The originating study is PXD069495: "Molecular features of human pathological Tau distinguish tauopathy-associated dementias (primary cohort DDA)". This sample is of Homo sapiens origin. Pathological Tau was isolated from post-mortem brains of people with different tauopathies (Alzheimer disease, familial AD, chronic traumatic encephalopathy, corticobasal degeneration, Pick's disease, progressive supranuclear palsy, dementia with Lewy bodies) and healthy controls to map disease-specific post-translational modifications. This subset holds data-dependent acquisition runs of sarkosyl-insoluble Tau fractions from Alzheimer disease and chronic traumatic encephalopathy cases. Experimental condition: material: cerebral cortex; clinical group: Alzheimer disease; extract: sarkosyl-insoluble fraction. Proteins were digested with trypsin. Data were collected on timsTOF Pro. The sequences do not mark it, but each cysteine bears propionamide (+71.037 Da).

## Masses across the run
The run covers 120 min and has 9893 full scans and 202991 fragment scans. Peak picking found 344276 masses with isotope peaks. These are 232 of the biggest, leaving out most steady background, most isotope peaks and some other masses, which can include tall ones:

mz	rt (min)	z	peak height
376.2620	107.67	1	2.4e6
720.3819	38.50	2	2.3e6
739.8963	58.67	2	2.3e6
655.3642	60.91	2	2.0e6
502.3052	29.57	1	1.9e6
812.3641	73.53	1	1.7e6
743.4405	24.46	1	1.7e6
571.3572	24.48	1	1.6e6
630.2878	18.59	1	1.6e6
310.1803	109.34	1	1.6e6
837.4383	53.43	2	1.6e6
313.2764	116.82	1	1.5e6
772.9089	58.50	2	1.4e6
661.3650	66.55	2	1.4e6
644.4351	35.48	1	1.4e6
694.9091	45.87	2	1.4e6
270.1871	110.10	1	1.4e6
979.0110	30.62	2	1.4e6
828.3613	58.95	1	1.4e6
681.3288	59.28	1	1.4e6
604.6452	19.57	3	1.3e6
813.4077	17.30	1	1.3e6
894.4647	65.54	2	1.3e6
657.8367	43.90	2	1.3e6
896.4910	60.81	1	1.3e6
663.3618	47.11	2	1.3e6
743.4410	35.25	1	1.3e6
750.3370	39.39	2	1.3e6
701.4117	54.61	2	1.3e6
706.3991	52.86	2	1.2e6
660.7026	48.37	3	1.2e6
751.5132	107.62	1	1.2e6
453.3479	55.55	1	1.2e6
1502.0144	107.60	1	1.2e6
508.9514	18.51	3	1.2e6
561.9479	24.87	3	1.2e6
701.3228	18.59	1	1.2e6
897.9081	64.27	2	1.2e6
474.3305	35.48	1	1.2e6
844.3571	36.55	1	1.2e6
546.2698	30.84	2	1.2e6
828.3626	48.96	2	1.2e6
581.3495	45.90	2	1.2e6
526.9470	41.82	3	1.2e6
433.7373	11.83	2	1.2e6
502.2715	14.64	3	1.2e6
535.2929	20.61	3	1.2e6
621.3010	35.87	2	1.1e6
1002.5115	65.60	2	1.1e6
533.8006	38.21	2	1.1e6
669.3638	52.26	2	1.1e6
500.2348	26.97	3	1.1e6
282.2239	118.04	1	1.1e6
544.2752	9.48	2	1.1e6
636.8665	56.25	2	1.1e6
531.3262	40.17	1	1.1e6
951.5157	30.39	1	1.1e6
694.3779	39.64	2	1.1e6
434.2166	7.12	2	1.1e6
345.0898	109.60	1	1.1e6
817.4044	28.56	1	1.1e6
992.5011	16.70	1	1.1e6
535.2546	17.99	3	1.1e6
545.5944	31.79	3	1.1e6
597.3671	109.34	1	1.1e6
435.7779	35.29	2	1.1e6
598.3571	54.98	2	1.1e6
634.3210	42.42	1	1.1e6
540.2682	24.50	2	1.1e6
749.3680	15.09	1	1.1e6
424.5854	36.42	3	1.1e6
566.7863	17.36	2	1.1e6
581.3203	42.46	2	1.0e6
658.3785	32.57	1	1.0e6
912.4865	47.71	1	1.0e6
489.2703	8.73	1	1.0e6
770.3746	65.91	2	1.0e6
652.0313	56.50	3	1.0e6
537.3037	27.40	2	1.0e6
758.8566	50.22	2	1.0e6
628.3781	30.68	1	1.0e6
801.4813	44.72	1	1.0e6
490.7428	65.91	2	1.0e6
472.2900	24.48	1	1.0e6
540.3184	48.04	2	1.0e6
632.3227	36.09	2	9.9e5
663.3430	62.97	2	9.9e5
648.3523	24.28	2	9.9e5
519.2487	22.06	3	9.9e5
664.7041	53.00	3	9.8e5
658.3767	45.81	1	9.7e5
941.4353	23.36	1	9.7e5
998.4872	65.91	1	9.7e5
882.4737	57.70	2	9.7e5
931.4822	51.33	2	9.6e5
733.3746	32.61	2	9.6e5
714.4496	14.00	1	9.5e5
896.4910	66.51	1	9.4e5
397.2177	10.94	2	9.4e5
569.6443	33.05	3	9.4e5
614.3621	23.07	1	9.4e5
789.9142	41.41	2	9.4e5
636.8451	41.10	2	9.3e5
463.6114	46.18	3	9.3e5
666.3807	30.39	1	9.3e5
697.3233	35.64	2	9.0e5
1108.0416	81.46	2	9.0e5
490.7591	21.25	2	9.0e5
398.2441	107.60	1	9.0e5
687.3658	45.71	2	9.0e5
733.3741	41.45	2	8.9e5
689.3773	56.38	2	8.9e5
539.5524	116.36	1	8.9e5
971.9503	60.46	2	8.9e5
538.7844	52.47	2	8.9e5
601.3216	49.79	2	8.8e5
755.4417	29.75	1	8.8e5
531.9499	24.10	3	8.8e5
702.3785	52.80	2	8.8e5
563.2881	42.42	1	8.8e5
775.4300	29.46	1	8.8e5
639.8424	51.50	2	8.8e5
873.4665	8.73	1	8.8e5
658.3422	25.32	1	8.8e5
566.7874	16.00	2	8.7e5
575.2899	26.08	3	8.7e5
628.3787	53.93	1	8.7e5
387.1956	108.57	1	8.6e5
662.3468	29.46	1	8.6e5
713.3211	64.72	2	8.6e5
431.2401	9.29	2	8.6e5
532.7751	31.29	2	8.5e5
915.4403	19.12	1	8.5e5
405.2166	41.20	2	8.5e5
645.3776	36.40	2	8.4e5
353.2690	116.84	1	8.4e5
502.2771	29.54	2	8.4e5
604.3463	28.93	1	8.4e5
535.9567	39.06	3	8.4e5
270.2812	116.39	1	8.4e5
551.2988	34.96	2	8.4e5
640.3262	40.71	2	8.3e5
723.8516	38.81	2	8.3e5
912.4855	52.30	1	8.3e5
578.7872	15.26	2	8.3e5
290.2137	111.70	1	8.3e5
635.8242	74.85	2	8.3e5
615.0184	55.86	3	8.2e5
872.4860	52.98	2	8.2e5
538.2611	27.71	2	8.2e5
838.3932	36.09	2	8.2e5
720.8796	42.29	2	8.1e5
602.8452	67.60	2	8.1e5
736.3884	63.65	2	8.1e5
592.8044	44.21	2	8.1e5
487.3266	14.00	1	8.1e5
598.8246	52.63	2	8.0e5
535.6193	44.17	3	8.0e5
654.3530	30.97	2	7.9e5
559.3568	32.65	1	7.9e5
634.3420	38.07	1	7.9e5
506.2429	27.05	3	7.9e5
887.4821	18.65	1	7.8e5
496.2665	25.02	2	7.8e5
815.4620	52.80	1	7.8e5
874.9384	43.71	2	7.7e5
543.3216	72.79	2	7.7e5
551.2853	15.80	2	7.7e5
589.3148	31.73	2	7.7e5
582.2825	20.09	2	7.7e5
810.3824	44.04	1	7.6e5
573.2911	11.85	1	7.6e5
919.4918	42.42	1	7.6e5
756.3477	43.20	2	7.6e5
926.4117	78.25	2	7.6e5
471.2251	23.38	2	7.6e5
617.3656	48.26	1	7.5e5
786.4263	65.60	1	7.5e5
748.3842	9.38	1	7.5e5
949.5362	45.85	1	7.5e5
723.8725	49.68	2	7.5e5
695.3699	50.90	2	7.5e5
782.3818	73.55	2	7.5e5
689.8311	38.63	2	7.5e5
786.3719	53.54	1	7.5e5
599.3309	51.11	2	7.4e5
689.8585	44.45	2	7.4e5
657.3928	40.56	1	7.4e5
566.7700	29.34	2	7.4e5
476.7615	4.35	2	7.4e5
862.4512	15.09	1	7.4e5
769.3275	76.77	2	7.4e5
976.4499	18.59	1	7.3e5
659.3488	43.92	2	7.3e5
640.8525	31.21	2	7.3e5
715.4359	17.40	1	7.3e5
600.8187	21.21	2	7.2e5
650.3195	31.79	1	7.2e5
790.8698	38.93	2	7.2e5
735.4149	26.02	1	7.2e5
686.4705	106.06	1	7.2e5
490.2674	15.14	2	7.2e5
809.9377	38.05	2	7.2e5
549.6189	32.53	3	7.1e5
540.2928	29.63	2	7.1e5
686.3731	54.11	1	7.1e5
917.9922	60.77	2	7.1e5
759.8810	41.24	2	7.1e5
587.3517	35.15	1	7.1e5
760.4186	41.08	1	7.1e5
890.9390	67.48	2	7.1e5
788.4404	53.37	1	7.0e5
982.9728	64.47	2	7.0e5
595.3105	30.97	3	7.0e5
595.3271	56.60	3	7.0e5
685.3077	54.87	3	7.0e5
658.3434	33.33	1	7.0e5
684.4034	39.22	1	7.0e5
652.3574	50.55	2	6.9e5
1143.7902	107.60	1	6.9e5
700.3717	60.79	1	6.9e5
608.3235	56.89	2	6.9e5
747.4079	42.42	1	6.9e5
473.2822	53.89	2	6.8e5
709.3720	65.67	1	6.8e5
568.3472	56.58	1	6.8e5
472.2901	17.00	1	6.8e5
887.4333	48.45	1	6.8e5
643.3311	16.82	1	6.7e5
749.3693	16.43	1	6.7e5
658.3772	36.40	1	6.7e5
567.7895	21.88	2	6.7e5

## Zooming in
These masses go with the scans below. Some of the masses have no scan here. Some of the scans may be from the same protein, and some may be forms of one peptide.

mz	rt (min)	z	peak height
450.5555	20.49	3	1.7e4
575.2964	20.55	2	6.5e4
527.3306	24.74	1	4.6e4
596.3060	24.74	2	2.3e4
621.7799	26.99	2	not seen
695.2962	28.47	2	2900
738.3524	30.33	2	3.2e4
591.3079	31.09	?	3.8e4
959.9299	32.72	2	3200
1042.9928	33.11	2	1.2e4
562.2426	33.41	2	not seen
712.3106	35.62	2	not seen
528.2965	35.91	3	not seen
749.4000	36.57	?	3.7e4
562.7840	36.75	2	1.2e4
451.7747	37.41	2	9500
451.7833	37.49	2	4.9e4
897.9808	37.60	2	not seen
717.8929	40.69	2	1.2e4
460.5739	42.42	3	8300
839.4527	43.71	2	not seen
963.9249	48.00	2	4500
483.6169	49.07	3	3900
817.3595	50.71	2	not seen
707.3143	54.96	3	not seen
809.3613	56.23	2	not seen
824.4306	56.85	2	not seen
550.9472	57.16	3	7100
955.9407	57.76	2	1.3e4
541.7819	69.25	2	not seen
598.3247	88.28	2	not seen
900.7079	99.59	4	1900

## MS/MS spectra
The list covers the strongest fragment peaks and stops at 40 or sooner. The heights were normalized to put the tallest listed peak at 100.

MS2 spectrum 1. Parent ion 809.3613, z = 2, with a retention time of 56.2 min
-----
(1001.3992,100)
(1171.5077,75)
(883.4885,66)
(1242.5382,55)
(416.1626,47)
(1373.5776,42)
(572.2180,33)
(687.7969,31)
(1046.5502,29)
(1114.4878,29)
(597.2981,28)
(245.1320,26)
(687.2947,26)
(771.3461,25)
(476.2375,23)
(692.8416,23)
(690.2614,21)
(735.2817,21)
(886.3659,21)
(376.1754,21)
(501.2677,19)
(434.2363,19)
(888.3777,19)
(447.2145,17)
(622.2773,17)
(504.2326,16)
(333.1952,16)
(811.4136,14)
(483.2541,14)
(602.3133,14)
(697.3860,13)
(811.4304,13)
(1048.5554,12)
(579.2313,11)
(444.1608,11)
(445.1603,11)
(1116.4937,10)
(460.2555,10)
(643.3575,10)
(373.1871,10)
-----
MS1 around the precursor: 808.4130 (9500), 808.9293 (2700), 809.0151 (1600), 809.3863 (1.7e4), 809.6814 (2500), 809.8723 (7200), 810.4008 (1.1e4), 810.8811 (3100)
Proposed sequence: LMMAGIDDCYTSAR
Confidence in the match: confident
Labelled peaks: 245.1320 b2, 376.1754 b3, 434.2363 y4, 447.2145 b4, 476.2375 a5, 504.2326 b5, 597.2981 y5, 687.2947 y12²⁺, 687.7969 y12²⁺ iso1, 771.3461 y6, 886.3659 y7, 1001.3992 y8, 1114.4878 y9, 1171.5077 y10, 1242.5382 y11, 1373.5776 y12

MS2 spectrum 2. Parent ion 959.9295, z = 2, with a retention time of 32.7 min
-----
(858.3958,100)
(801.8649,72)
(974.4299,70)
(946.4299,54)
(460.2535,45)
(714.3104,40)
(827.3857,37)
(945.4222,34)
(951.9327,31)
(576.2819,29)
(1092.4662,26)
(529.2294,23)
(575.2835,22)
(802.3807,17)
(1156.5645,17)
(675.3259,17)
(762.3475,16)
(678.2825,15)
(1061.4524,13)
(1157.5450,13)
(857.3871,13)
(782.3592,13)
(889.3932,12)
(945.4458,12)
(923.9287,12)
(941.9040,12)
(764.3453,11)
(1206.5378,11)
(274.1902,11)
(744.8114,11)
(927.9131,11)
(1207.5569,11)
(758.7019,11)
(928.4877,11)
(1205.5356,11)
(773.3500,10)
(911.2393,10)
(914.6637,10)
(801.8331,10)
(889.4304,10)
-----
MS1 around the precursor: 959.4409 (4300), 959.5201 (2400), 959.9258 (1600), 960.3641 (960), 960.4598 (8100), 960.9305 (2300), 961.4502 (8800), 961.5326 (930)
Proposed sequence: AASSPDGQLM(ox)SPGEN(deam)GEVR
Confidence in the match: confident
Labelled peaks: 274.1902 y2, 460.2535 y4, 529.2294 b6, 575.2835 y5, 714.3104 b8, 744.8114 y14-NH3²⁺, 801.8649 y15²⁺, 827.3857 b9, 858.3958 y8, 945.4222 y9, 946.4299 a10, 974.4299 b10, 1061.4524 b11, 1092.4662 y10, 1205.5356 y11, 1206.5378 y11 iso1

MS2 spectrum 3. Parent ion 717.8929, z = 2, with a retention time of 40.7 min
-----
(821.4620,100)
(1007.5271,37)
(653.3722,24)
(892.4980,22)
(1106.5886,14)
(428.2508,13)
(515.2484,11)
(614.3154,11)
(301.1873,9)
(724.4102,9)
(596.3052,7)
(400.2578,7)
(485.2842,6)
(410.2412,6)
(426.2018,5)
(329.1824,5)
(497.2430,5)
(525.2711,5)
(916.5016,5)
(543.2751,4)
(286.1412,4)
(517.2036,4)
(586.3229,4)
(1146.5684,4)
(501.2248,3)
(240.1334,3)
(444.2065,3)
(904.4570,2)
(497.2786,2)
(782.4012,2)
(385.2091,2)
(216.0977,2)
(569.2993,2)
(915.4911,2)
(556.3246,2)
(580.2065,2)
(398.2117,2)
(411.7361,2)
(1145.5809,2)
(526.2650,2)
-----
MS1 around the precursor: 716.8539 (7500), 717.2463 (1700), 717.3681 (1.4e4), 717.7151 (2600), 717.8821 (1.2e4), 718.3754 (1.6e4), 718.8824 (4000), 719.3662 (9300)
Proposed sequence: SAGLVDAPAPAPAAAR
Confidence in the match: confident
Labelled peaks: 216.0977 b3, 240.1334 internal-APA, 286.1412 internal-VDA, 301.1873 a4, 329.1824 b4, 385.2091 internal-GLVD, 400.2578 a5, 410.2412 b5-H2O, 428.2508 b5, 485.2842 y5, 525.2711 b6-H2O, 543.2751 b6, 556.3246 y6, 586.3229 a7, 596.3052 b7-H2O, 614.3154 b7, 653.3722 y7, 724.4102 y8, 782.4012 b9, 821.4620 y9, 892.4980 y10, 1007.5271 y11, 1106.5886 y12

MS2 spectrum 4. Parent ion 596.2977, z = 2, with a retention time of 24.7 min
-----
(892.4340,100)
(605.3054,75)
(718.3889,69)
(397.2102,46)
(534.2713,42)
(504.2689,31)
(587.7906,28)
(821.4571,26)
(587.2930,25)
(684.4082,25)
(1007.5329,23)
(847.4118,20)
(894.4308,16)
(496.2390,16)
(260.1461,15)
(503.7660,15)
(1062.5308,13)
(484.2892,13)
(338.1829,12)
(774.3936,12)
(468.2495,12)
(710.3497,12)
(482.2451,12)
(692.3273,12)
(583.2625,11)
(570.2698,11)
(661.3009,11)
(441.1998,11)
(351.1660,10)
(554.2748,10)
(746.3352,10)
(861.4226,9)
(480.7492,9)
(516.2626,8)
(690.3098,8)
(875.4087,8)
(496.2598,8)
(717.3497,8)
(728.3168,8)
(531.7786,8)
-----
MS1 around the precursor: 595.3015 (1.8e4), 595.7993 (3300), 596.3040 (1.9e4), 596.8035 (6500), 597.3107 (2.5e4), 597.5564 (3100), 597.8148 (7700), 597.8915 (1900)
Proposed sequence: EGICIAHSYK
Confidence in the match: confident
Labelled peaks: 397.2102 y3, 496.2390 internal-CIAH, 516.2626 y4-H2O, 531.7786 y9²⁺, 534.2713 y4, 587.2930 b5, 587.7906 precursor-NH3²⁺, 605.3054 y5, 718.3889 y6, 875.4087 y7-NH3, 892.4340 y7, 1062.5308 y9

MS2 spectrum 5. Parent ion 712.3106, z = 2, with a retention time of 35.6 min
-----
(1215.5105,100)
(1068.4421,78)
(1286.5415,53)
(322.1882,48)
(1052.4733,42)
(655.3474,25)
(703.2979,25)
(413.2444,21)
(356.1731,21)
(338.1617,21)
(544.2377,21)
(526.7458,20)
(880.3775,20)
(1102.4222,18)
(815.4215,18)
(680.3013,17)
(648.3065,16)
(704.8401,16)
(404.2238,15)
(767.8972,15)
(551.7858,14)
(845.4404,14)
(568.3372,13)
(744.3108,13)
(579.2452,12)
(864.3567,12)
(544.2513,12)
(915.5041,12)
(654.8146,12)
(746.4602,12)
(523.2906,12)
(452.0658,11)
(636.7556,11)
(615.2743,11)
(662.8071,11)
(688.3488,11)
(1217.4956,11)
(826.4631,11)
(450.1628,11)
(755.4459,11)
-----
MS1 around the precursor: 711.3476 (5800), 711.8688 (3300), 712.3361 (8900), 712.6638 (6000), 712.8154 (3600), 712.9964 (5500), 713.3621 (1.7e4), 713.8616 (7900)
Proposed sequence: HAFGMAENEDFR
Confidence in the match: confident
Labelled peaks: 322.1882 y2, 338.1617 b3-H2O, 356.1731 b3, 544.2377 b5, 615.2743 b6, 680.3013 y5, 703.2979 precursor-H2O²⁺, 744.3108 b7, 880.3775 y7, 1068.4421 y9, 1102.4222 b10, 1215.5105 y10, 1286.5415 y11

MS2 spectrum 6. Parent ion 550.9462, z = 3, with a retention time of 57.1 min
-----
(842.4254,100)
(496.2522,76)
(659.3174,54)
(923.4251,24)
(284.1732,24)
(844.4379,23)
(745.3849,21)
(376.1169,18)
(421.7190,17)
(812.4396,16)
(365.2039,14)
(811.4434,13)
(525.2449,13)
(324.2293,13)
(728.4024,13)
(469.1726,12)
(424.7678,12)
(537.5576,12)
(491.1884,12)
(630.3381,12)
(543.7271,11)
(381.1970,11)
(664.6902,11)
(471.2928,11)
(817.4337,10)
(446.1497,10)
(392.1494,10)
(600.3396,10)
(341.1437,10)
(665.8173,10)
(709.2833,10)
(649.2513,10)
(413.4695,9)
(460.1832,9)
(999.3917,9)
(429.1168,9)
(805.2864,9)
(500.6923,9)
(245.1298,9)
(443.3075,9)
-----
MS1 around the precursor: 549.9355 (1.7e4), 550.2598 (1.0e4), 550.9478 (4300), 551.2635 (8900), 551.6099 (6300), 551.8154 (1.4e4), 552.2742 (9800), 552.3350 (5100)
Proposed sequence: FPLIEQTYYPN(deam)HK
Confidence in the match: fairly confident
Labelled peaks: 245.1298 b2, 284.1732 y2, 324.2293 internal-PLI, 471.2928 b4, 496.2522 y4, 600.3396 b5, 659.3174 y5, 728.4024 b6, 811.4434 b7-H2O, 923.4251 y7

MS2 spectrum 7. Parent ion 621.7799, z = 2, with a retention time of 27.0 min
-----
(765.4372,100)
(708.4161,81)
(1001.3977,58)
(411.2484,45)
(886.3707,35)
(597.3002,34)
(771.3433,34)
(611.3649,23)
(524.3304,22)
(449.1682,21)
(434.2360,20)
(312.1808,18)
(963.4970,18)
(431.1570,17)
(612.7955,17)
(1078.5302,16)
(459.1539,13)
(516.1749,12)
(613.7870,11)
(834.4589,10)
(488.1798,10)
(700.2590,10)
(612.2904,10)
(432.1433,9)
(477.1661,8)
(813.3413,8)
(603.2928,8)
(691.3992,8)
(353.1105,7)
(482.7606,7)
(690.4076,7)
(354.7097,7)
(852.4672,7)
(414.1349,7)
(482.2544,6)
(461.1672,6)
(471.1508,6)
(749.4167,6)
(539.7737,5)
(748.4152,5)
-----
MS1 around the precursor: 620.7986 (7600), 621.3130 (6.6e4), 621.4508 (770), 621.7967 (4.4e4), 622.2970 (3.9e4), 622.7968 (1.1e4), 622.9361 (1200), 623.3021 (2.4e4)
Relative to scan 1, this peptide measures about 375.16 Da lighter. Shared peaks include that scan's y4, y5, y6, y7 and y8.
Proposed sequence: AGIDDCYTSAR
Confidence in the match: confident
Labelled peaks: 434.2360 y4, 597.3002 y5, 771.3433 y6, 886.3707 y7, 1001.3977 y8

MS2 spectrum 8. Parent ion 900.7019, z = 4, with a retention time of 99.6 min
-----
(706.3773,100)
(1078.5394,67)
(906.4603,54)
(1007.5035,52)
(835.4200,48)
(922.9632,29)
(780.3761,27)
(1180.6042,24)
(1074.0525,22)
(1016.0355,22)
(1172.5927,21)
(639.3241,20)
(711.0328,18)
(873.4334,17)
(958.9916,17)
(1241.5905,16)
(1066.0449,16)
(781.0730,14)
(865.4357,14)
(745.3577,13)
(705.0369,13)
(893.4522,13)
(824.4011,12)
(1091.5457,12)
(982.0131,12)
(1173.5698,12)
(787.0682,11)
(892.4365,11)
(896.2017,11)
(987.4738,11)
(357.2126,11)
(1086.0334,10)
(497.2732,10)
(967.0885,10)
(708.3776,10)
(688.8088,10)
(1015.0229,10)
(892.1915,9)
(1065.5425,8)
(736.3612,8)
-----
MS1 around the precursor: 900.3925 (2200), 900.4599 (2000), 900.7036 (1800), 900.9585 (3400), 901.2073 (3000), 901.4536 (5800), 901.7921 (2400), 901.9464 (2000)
Proposed sequence: VKVENHYDFQDIASVVALTQTYATAEPFIDSK
Confidence in the match: fairly confident
Labelled peaks: 357.2126 internal-KVE, 639.3241 b17³⁺, 706.3773 y6, 780.3761 b13²⁺, 787.0682 b21³⁺, 835.4200 y7, 873.4334 b15²⁺, 896.2017 precursor-H2O⁴⁺, 906.4603 y8, 922.9632 b16²⁺, 1007.5035 y9, 1015.0229 b18²⁺, 1065.5425 b19²⁺, 1066.0449 b19²⁺ iso1, 1078.5394 y10

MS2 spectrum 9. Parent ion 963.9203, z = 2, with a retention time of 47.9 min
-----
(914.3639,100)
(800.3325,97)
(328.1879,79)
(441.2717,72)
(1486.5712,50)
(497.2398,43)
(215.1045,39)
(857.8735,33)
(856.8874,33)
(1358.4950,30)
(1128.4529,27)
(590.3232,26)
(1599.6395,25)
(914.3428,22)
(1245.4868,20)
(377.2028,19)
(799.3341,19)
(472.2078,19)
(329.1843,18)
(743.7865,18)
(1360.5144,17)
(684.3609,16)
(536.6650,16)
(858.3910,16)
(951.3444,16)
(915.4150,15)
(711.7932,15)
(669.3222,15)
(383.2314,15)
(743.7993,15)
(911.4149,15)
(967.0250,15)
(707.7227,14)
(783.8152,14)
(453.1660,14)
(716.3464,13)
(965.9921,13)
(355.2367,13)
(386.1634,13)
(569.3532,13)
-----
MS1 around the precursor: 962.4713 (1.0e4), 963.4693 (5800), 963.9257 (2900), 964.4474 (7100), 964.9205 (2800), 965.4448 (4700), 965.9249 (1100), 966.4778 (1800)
Proposed sequence: DVILQDDDVDCTM(ox)TEK
Confidence in the match: confident
Labelled peaks: 215.1045 b2, 328.1879 b3, 355.2367 internal-ILQ, 377.2028 y3, 441.2717 b4, 472.2078 internal-LQDD, 684.3609 b6, 711.7932 y12-CH4SO²⁺, 743.7865 y12²⁺, 799.3341 y6, 800.3325 y13²⁺, 856.8874 y14²⁺, 914.3639 y7, 1128.4529 y9, 1358.4950 y11, 1486.5712 y12, 1599.6395 y13

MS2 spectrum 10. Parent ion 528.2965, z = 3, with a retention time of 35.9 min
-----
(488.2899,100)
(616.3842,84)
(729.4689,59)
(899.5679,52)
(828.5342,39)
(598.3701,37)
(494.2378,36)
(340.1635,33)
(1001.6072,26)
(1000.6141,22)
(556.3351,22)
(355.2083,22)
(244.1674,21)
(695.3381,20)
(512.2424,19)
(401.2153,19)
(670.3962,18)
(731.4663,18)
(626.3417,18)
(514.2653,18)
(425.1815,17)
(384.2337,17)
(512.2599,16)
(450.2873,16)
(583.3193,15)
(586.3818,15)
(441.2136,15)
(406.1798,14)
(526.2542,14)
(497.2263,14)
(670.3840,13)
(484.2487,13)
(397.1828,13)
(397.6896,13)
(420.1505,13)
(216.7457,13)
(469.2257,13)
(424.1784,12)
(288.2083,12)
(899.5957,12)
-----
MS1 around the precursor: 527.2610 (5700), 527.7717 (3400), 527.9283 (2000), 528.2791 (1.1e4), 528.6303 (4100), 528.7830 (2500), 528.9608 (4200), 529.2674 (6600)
Proposed sequence: ENPNQTAVIKPFPK
Confidence in the match: confident
Labelled peaks: 244.1674 y2, 340.1635 internal-PNQ, 441.2136 internal-PNQT, 450.2873 y8²⁺, 488.2899 y4, 556.3351 y10-NH3²⁺, 616.3842 y5, 670.3962 y12²⁺, 729.4689 y6, 828.5342 y7, 899.5679 y8, 1000.6141 y9

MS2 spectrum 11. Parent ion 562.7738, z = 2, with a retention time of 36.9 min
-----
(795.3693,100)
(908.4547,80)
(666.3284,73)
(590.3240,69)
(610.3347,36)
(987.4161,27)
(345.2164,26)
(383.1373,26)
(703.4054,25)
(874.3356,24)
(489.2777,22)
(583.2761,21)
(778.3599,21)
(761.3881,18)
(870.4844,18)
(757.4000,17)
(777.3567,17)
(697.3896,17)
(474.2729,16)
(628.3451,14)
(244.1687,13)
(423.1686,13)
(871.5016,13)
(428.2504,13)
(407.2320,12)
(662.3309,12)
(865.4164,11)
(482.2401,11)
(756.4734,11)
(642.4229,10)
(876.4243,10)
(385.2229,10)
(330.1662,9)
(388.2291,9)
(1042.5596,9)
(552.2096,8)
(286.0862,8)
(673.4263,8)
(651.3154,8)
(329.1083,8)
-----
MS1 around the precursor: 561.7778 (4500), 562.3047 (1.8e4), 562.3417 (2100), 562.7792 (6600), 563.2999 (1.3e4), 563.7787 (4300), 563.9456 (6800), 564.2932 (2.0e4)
Proposed sequence: SEIECFTPK
Confidence in the match: confident
Labelled peaks: 244.1687 y2, 330.1662 b3, 345.2164 y3, 423.1686 internal-CFT, 474.2729 y4-H2O, 552.2096 internal-ECFT, 666.3284 y5, 777.3567 y6-H2O, 795.3693 y6, 908.4547 y7

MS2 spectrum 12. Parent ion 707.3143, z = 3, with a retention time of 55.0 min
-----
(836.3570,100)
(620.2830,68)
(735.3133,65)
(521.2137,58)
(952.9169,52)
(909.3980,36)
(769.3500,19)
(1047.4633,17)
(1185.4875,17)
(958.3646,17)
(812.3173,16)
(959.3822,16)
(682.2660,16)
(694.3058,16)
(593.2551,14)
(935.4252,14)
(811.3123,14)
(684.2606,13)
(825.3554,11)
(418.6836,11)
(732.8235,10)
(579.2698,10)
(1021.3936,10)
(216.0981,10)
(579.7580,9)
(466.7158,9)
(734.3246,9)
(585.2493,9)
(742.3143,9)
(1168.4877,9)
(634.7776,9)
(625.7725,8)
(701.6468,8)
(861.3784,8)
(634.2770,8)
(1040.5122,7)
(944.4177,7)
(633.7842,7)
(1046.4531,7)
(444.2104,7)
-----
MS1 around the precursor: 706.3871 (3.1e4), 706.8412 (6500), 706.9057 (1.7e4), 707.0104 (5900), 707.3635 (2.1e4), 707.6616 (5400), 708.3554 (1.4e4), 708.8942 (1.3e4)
Proposed sequence: TNSPAWHDEFVTDVCN(deam)GR
Confidence in the match: fairly confident
Labelled peaks: 216.0981 b2, 418.6836 y7²⁺, 521.2137 y4, 593.2551 b10²⁺, 620.2830 y5, 633.7842 b11-H2O²⁺, 634.2770 b11-NH3²⁺, 634.7776 b11-NH3²⁺ iso1, 735.3133 y6, 742.3143 b13-NH3²⁺, 825.3554 y13²⁺, 836.3570 y7, 935.4252 y8, 952.9169 y16²⁺, 1021.3936 b9-NH3, 1185.4875 b10

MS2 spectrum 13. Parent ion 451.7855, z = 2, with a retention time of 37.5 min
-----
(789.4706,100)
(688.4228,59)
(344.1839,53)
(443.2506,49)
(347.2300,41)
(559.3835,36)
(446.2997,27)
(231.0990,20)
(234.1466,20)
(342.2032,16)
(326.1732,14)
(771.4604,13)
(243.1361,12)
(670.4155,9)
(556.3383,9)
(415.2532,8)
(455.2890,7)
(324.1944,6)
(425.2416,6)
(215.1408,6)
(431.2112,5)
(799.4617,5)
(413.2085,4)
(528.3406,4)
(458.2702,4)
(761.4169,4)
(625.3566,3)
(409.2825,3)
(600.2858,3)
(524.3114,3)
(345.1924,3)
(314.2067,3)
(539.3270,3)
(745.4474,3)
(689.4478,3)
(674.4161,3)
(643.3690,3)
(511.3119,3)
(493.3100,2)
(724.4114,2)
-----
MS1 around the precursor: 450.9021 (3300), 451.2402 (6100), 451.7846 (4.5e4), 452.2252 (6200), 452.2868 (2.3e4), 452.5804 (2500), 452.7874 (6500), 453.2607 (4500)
Proposed sequence: ITELVISK
Confidence in the match: confident
Labelled peaks: 215.1408 b2, 231.0990 internal-TE, 234.1466 y2, 243.1361 internal-EL, 324.1944 internal-ELV-H2O, 326.1732 b3-H2O, 342.2032 internal-ELV, 344.1839 b3, 347.2300 y3, 443.2506 internal-TELV, 446.2997 y4, 455.2890 internal-ELVI, 528.3406 a5, 556.3383 b5, 559.3835 y5, 670.4155 y6-H2O, 688.4228 y6, 771.4604 y7-H2O, 789.4706 y7

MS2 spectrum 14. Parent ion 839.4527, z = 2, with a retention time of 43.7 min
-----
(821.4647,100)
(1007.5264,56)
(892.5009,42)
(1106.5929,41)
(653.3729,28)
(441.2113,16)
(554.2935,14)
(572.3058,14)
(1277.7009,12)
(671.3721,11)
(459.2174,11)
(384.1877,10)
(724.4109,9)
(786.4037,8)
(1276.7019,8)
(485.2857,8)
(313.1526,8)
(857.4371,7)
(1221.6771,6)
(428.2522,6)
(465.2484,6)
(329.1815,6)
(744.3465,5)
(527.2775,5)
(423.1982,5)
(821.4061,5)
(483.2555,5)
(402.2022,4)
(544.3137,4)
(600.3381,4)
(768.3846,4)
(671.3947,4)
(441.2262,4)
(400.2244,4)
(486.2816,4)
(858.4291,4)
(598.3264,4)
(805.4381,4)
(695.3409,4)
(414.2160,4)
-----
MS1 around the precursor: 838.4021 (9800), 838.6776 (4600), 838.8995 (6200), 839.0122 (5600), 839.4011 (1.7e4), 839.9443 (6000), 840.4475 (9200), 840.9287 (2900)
Against scan 3, this peptide measures about 243.12 Da heavier. Recurring here: that scan's y5, y7, y8, y9, y10, y11 and y12. Moved by the same mass: scan 3's b3 to 459.2174 (b6 here), b4 to 572.3058 (b7 here), b5 to 671.3721 (b8 here), b6 to 786.4037 (b9 here), b7 to 857.4371 (b10 here).
Proposed sequence: TAASAGLVDAPAPAPAAAR
Confidence in the match: confident
Labelled peaks: 313.1526 b4-H2O, 329.1815 internal-SAGL, 384.1877 b5-H2O, 402.2022 b5, 441.2113 b6-H2O, 459.2174 b6, 485.2857 y5, 544.3137 a7, 554.2935 b7-H2O, 572.3058 b7, 653.3729 y7, 671.3721 b8, 724.4109 y8, 768.3846 b9-H2O, 786.4037 b9, 821.4647 y9, 857.4371 b10, 892.5009 y10, 1007.5264 y11, 1106.5929 y12, 1276.7019 y14, 1277.7009 y14 iso1

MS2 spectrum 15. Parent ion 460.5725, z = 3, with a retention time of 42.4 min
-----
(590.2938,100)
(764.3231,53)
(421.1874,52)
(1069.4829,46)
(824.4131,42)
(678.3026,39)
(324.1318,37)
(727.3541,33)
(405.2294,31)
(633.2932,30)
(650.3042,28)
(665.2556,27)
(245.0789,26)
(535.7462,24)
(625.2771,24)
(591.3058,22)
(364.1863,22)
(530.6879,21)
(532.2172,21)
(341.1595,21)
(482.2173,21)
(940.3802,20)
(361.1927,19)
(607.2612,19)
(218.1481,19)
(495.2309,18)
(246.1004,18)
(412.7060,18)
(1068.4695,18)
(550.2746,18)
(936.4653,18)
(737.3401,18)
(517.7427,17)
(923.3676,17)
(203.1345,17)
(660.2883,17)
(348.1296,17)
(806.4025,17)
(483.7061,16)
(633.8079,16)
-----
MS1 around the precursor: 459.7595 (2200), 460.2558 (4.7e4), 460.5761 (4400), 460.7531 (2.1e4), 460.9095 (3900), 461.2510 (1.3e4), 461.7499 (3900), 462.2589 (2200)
Proposed sequence: LVVDEPHADWAK
Confidence in the match: confident
Labelled peaks: 218.1481 y2, 324.1318 internal-HAD, 364.1863 y6²⁺, 412.7060 y7²⁺, 590.2938 y5, 607.2612 internal-PHADW, 633.8079 y11²⁺, 678.3026 internal-PHADWA, 727.3541 y6, 806.4025 y7-H2O, 824.4131 y7, 1068.4695 y9

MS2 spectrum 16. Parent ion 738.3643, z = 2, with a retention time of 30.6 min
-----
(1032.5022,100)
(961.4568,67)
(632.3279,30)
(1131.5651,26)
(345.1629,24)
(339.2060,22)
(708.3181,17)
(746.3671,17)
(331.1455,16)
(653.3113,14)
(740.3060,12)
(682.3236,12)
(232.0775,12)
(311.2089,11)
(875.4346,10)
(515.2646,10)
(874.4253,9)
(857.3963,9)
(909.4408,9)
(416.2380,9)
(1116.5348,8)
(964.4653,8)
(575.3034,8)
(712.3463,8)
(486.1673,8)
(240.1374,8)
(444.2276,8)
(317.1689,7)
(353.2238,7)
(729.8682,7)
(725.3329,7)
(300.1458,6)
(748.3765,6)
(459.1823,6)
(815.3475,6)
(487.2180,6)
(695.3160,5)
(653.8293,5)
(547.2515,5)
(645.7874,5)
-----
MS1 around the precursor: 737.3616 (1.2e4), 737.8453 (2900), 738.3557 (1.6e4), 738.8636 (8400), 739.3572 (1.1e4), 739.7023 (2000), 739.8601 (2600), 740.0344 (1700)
Proposed sequence: LGCVASQNGEDAIK
Confidence in the match: confident
Labelled peaks: 331.1455 internal-GCV, 345.1629 b3, 444.2276 b4, 515.2646 b5, 575.3034 y5, 632.3279 y6, 653.3113 y12²⁺, 712.3463 b7-H2O, 746.3671 y7, 857.3963 y8-NH3, 874.4253 y8, 875.4346 y8 iso1, 961.4568 y9, 1032.5022 y10, 1131.5651 y11

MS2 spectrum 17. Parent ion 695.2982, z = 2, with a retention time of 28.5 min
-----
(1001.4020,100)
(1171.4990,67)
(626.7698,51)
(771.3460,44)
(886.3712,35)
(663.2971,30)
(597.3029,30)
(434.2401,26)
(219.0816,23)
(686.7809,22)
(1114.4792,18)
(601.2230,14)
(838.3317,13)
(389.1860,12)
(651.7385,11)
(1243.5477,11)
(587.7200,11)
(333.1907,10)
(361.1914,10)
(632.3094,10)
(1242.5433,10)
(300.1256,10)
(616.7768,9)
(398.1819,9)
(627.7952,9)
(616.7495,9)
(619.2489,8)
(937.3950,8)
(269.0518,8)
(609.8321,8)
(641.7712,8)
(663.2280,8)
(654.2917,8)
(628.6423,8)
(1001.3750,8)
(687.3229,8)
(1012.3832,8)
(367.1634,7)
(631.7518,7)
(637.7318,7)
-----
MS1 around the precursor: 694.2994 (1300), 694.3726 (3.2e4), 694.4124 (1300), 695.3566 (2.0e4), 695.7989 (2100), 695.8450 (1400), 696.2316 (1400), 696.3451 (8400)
Against scan 7, this peptide measures about 147.04 Da heavier. Shared peaks include scan 7's y4, y5, y6, y7 and y8.
Proposed sequence: M(ox)AGIDDCYTSAR
Confidence in the match: confident
Labelled peaks: 219.0816 b2, 333.1907 y3, 361.1914 a4, 389.1860 b4, 434.2401 y4, 597.3029 y5, 601.2230 b6-H2O, 619.2489 b6, 663.2971 precursor-CH4SO²⁺, 686.7809 precursor-NH3²⁺, 771.3460 y6, 886.3712 y7, 1001.4020 y8, 1114.4792 y9, 1171.4990 y10, 1242.5433 y11, 1243.5477 y11 iso1

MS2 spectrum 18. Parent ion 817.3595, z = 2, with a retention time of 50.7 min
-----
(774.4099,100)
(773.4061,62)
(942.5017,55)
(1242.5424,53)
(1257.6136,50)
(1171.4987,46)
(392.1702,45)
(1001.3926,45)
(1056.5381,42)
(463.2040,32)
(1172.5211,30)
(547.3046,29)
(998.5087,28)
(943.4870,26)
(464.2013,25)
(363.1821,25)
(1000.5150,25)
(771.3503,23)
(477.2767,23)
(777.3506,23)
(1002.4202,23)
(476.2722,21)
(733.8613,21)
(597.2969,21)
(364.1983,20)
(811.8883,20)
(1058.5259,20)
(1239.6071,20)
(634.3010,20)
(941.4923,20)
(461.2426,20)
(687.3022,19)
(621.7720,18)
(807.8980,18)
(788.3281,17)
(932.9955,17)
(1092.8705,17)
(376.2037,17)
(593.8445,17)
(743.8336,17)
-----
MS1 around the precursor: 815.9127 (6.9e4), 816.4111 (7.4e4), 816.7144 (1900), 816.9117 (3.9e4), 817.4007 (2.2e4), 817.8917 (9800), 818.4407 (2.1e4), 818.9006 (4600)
Relative to scan 1, the neutral mass is about 16.00 Da heavier. The peaks in common include scan 1's y5, y6, y8, y10 and y11. Shifted by that mass: scan 1's b3 to 392.1702, b4 to 463.2040.
Proposed sequence: LMM(ox)AGIDDCYTSAR
Confidence in the match: tentative
Also possible: LM(ox)MAGIDDCYTSAR - doubtful
Labelled peaks for the first candidate: 392.1702 b3, 463.2040 b4, 597.2969 y5, 621.7720 y11²⁺, 771.3503 y6, 1001.3926 y8, 1171.4987 y10, 1242.5424 y11

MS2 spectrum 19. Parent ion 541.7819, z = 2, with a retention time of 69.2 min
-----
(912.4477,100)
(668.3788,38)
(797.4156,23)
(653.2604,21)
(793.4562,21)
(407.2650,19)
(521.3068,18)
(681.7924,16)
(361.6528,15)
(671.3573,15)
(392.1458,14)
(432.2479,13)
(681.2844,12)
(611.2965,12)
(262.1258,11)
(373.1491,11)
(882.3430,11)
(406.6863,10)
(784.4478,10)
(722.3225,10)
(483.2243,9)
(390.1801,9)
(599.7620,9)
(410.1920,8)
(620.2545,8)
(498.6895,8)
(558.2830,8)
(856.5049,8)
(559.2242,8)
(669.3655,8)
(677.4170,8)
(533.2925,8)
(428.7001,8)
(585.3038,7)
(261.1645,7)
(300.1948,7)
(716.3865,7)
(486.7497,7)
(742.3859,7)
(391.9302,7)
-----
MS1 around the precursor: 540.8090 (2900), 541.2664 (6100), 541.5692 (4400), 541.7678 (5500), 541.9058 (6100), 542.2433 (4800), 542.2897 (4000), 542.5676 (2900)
Proposed sequence: GLDEFNFIK
Confidence in the match: confident
Labelled peaks: 392.1458 internal-DEF, 407.2650 y3, 521.3068 y4, 668.3788 y5, 797.4156 y6, 912.4477 y7

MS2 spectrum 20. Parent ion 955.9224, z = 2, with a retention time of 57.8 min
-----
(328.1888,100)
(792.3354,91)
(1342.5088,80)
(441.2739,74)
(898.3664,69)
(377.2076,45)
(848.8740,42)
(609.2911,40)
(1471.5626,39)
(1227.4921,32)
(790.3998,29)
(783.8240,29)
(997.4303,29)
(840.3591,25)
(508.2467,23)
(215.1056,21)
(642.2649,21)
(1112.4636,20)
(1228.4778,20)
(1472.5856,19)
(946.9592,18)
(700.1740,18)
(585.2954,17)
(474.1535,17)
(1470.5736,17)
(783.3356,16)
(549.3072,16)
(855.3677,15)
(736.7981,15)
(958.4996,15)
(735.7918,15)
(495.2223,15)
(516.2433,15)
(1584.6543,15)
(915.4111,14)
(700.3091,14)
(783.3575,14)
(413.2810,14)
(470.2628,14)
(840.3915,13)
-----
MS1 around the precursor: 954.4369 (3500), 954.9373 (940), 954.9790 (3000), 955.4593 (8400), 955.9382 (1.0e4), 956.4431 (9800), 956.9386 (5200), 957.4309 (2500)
Relative to scan 9, this peptide measures about 16.00 Da lighter. Shared peaks include that scan's b2, b3, b4 and y3. Moved by the same mass: scan 9's y6 to 783.3356, y7 to 898.3664, y9 to 1112.4636, y11 to 1342.5088, y12 to 1470.5736.
Proposed sequence: DVILQDDDVDCTMTEK
Confidence in the match: confident
Labelled peaks: 215.1056 b2, 328.1888 b3, 377.2076 y3, 441.2739 b4, 470.2628 internal-ILQD, 508.2467 y4, 609.2911 y5, 735.7918 y12²⁺, 783.3356 y6, 783.8240 y13-NH3²⁺, 792.3354 y13²⁺, 840.3591 y14-NH3²⁺, 848.8740 y14²⁺, 898.3664 y7, 997.4303 y8, 1112.4636 y9, 1227.4921 y10, 1342.5088 y11, 1470.5736 y12

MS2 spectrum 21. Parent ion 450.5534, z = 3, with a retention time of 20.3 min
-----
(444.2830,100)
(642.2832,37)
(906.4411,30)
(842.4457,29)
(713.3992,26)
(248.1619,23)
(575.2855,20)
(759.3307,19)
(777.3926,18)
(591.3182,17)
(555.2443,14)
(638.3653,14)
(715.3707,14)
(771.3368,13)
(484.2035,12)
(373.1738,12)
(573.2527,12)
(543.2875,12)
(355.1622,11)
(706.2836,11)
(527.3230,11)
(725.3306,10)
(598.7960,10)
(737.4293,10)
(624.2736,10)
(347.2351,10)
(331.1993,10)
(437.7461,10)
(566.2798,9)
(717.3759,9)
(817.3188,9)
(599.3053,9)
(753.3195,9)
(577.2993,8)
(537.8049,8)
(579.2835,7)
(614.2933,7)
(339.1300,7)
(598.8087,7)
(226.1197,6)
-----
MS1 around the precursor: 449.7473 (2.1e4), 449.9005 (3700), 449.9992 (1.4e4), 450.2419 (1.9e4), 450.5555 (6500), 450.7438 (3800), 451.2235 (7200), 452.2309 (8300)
Proposed sequence: AEDKEWM(ox)PVTK
Confidence in the match: confident
Labelled peaks: 248.1619 y2, 355.1622 internal-EDK-H2O, 373.1738 internal-EDK, 444.2830 y4, 527.3230 y5-CH4SO, 543.2875 y9-CH4SO²⁺, 555.2443 b5-H2O, 566.2798 y9-H2O²⁺, 573.2527 b5, 575.2855 y9²⁺, 591.3182 y5, 713.3992 y6-CH4SO, 759.3307 b6, 777.3926 y6, 842.4457 y7-CH4SO, 906.4411 y7

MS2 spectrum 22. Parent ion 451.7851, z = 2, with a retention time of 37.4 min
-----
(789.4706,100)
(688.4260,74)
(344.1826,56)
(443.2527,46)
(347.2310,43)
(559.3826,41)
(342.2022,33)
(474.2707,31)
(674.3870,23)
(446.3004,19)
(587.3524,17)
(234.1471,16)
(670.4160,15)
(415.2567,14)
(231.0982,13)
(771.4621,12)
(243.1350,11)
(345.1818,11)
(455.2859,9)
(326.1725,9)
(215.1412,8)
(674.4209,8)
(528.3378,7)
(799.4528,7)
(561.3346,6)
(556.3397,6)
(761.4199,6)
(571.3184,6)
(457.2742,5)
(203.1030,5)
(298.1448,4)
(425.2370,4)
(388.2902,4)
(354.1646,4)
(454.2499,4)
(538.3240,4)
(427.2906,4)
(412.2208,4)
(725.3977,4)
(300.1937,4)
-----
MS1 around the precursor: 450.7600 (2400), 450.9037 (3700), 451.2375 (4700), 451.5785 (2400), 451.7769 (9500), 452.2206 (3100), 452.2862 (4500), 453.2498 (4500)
The same precursor as scan 13 and at about the same time. Recurring here: scan 13's b3, b5, y2, y3, y4, y5, y6 and y7.
Proposed sequence: ITELVISK
Confidence in the match: confident
Labelled peaks: 203.1030 internal-TE-CO, 215.1412 b2, 231.0982 internal-TE, 234.1471 y2, 243.1350 internal-EL, 300.1937 internal-VIS, 326.1725 b3-H2O, 342.2022 internal-ELV, 344.1826 b3, 347.2310 y3, 443.2527 internal-TELV, 446.3004 y4, 455.2859 internal-ELVI, 457.2742 b4, 538.3240 b5-H2O, 556.3397 b5, 559.3826 y5, 670.4160 y6-H2O, 688.4260 y6, 771.4621 y7-H2O, 789.4706 y7

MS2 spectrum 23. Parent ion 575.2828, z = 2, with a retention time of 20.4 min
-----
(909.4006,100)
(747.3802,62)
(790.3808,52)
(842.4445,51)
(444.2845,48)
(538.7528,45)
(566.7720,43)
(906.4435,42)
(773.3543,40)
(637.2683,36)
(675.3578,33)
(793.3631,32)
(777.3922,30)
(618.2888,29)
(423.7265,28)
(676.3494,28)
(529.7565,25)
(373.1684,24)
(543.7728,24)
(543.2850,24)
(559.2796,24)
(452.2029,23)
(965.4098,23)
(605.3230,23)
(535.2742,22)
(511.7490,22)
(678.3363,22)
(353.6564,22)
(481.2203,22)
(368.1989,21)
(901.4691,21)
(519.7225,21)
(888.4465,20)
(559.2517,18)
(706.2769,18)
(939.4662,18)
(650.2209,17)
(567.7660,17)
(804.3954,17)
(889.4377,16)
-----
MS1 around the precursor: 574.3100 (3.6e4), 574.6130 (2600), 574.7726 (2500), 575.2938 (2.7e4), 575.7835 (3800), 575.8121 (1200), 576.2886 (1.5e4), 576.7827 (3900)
Against scan 21, this peptide measures about 200.09 Da lighter. Shared peaks include that scan's y4, y6 and y7. Shifted by that mass: that scan's b5 to 373.1684 (b3 here), b6 to 559.2517 (b4 here).
Proposed sequence: DKEWM(ox)PVTK
Confidence in the match: fairly confident
Labelled peaks: 373.1684 b3, 444.2845 y4, 543.2850 precursor-CH4SO²⁺, 559.2517 b4, 566.7720 precursor-NH3²⁺, 706.2769 b5, 777.3922 y6, 842.4445 y7-CH4SO, 906.4435 y7

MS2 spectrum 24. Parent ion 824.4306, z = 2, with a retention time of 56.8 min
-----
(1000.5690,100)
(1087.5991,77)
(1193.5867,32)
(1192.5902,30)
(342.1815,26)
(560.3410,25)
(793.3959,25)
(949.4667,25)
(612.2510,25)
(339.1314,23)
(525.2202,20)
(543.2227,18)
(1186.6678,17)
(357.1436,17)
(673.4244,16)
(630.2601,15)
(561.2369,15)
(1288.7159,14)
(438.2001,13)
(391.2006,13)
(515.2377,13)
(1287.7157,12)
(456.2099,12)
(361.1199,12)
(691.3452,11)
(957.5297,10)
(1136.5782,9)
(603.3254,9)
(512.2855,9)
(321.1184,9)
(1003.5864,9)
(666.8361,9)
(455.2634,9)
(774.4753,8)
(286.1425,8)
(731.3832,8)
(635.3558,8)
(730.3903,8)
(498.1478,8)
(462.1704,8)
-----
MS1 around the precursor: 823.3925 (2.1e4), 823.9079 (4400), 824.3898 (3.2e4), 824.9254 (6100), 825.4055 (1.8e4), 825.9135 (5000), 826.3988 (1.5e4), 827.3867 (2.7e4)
Proposed sequence: EGCTVSPETISLNVK
Confidence in the match: fairly confident
Labelled peaks: 361.1199 b3, 462.1704 b4, 543.2227 b5-H2O, 560.3410 y5, 561.2369 b5, 630.2601 b6-H2O, 635.3558 y12-H2O²⁺, 673.4244 y6, 731.3832 y13²⁺, 774.4753 y7, 1000.5690 y9, 1087.5991 y10, 1186.6678 y11, 1287.7157 y12, 1288.7159 y12 iso1

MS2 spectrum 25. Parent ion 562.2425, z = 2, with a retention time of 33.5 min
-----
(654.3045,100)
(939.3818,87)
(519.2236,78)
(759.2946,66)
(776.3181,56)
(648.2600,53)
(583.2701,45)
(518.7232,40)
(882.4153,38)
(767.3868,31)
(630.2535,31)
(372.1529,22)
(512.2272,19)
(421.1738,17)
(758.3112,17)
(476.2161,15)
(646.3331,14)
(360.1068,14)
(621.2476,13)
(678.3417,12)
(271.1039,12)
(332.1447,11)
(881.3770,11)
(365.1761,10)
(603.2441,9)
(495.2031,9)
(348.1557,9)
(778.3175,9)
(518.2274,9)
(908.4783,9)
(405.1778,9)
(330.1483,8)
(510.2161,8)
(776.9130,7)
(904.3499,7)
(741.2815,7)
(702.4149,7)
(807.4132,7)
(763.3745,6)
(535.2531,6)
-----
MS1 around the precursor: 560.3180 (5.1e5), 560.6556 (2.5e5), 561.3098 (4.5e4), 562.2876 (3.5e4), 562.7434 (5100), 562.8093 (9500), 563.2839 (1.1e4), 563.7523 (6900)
Proposed sequence: SPYQEFTDH
Confidence in the match: confident
Labelled peaks: 271.1039 y2, 330.1483 b3-H2O, 348.1557 b3, 372.1529 y3, 405.1778 internal-QEF, 421.1738 internal-YQE, 476.2161 b4, 510.2161 y8-NH3²⁺, 518.2274 internal-PYQE, 518.7232 y8²⁺, 519.2236 y4, 630.2535 y5-H2O, 648.2600 y5, 758.3112 y6-H2O, 759.2946 y6-NH3, 776.3181 y6, 939.3818 y7

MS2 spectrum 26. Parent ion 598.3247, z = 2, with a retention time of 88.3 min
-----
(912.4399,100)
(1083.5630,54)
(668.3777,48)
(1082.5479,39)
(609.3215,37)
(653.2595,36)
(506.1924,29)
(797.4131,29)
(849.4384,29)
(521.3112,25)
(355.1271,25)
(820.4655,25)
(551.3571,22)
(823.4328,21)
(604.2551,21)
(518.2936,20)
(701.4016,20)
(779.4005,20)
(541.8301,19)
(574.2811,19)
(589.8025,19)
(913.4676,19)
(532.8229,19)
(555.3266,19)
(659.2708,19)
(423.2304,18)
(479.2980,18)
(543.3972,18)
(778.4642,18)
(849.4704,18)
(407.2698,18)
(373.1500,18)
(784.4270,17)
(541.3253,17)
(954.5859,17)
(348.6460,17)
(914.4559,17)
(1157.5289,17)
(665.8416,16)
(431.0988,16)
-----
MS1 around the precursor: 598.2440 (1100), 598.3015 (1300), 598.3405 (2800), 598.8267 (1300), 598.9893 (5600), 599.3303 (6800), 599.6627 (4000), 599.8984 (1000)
Compared with scan 19, the neutral mass is about 113.09 Da heavier. Shared peaks include that scan's y3, y4, y5, y6 and y7.
Proposed sequence: LGLDEFNFIK
Confidence in the match: confident
Labelled peaks: 407.2698 y3, 521.3112 y4, 589.8025 precursor-NH3²⁺, 668.3777 y5, 779.4005 y6-H2O, 797.4131 y6, 912.4399 y7, 1082.5479 y9

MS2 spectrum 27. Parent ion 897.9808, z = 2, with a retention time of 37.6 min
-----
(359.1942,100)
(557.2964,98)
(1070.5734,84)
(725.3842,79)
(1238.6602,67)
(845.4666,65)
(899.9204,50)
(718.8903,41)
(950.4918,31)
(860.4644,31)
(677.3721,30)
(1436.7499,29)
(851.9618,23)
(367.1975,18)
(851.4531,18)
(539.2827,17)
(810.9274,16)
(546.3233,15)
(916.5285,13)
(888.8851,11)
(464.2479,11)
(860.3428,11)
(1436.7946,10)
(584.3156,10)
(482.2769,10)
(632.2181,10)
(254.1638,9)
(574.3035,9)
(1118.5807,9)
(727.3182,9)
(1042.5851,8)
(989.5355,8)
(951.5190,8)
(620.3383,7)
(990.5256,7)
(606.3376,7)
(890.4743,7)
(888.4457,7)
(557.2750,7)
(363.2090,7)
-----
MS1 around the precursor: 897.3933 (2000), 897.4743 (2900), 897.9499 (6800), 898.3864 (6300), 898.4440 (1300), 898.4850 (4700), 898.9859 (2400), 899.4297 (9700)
Proposed sequence: RPPPASAPAPQPAPTPSVG
Confidence in the match: confident
Labelled peaks: 254.1638 b2, 359.1942 y4, 367.1975 internal-PAPT, 464.2479 internal-PAPTP, 539.2827 y6-H2O, 557.2964 y6, 584.3156 b12²⁺, 606.3376 b6, 677.3721 b7, 718.8903 b15²⁺, 725.3842 y8, 810.9274 b17²⁺, 845.4666 b9, 851.4531 b18-H2O²⁺, 851.9618 b18-NH3²⁺, 860.4644 b18²⁺, 950.4918 y10, 1042.5851 a11, 1070.5734 b11, 1118.5807 y12, 1238.6602 b13, 1436.7499 b15

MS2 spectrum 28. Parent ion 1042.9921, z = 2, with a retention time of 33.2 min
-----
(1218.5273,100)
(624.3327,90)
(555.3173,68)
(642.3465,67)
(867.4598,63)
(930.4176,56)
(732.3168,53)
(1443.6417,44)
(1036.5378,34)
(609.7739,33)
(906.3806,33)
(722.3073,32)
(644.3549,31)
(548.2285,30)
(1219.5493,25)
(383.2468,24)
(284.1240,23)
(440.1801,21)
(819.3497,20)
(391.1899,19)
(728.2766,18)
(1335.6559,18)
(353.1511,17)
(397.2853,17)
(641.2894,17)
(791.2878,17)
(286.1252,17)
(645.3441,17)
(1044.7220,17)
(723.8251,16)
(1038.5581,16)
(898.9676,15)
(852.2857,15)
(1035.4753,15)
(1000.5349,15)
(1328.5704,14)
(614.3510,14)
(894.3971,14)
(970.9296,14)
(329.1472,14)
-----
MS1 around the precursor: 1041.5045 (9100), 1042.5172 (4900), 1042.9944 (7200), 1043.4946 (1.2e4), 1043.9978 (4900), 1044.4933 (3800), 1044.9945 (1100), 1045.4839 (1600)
Proposed sequence: LIAGAESPQPASGSSPSEEDR
Confidence in the match: fairly confident
Labelled peaks: 329.1472 internal-AGAE, 548.2285 y4, 555.3173 b6, 609.7739 y12²⁺, 614.3510 a7, 624.3327 b7-H2O, 642.3465 b7, 732.3168 y6, 819.3497 y7, 867.4598 b9, 894.3971 y18²⁺, 906.3806 y8, 1218.5273 y12, 1328.5704 y13-H2O, 1335.6559 b15-H2O, 1443.6417 y14

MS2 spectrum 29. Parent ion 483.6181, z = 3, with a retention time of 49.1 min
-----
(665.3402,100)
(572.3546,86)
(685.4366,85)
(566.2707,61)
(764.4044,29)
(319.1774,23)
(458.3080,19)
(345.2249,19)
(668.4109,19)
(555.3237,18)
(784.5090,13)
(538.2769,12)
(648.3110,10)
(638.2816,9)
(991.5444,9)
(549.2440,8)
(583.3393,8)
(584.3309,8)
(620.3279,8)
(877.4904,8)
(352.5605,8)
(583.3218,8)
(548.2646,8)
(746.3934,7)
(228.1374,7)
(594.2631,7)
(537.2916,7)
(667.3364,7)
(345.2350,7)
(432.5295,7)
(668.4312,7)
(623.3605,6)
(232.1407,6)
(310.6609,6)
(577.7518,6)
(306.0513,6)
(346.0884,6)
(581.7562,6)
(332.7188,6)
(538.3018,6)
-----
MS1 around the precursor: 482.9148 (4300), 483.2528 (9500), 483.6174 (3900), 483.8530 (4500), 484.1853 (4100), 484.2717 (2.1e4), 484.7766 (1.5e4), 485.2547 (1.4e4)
Proposed sequence: VQHSNVVINLIGR
Confidence in the match: confident
Labelled peaks: 228.1374 b2, 232.1407 y2, 345.2249 y3, 458.3080 y4, 538.2769 a5, 548.2646 b5-H2O, 549.2440 b5-NH3, 555.3237 y5-NH3, 566.2707 b5, 572.3546 y5, 648.3110 b6-NH3, 665.3402 b6, 668.4109 y6-NH3, 685.4366 y6, 746.3934 b7-H2O, 764.4044 b7, 784.5090 y7, 877.4904 b8, 991.5444 b9

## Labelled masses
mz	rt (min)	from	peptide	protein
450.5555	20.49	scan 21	AEDKEWM(ox)PVTK	RPS2
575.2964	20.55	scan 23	DKEWM(ox)PVTK	RPS2
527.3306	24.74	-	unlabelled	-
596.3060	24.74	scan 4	EGICIAHSYK	GRM5
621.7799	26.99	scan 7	AGIDDCYTSAR	RPS2
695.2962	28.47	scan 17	M(ox)AGIDDCYTSAR	RPS2
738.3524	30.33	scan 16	LGCVASQNGEDAIK	PRKCE
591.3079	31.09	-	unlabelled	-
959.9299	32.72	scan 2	AASSPDGQLM(ox)SPGEN(deam)GEVR	PRKCE
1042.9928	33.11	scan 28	LIAGAESPQPASGSSPSEEDR	PRKCE
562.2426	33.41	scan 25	SPYQEFTDH	RPS2
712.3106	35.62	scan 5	HAFGMAENEDFR	SYN2
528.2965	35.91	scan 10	ENPNQTAVIKPFPK	GRM5
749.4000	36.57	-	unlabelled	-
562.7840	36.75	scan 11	SEIECFTPK	GRM5
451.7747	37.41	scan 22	ITELVISK	SYN2
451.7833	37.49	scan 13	ITELVISK	SYN2
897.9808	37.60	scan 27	RPPPASAPAPQPAPTPSVG	SYN2
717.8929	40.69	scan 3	SAGLVDAPAPAPAAAR	SYN2
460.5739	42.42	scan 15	LVVDEPHADWAK	SYN2
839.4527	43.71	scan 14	TAASAGLVDAPAPAPAAAR	SYN2
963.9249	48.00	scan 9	DVILQDDDVDCTM(ox)TEK	PRKCE
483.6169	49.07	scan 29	VQHSNVVINLIGR	NDUFA9
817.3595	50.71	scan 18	LMM(ox)AGIDDCYTSAR (site uncertain)	RPS2
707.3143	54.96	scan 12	TNSPAWHDEFVTDVCN(deam)GR	PRKCE
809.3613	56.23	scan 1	LMMAGIDDCYTSAR	RPS2
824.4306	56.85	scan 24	EGCTVSPETISLNVK	OPA1
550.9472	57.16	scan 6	FPLIEQTYYPN(deam)HK	SYN2
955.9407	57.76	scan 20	DVILQDDDVDCTMTEK	PRKCE
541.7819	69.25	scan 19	GLDEFNFIK	PRKCE
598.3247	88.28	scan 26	LGLDEFNFIK	PRKCE
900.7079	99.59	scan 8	VKVENHYDFQDIASVVALTQTYATAEPFIDSK	SYN2

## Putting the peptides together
- Scans 1, 7, 17, 18, 21, 23 and 25: 6 peptides of Small ribosomal subunit protein uS5 (RPS2, P15880). These scans cover residues 55-65, 214-227 and 264-272 of its 293 residues.
- Scans 2, 9, 12, 16, 19, 20, 26 and 28: 7 peptides of Protein kinase C epsilon type (PRKCE, Q02156). These scans cover residues 60-77, 323-343, 378-396, 403-412, 442-457 and 650-663 of its 737 residues.
- Scans 3, 5, 6, 8, 13, 14, 15, 22 and 27: 8 peptides of Synapsin-2 (SYN2, Q92777). These scans cover residues 61-79, 93-111, 117-128, 188-199, 244-256, 280-311 and 406-413 of its 582 residues.
- Scans 4, 10 and 11: 3 peptides of Metabotropic glutamate receptor 5 (GRM5, P41594). These scans cover residues 238-247, 888-896 and 941-954 of its 1212 residues.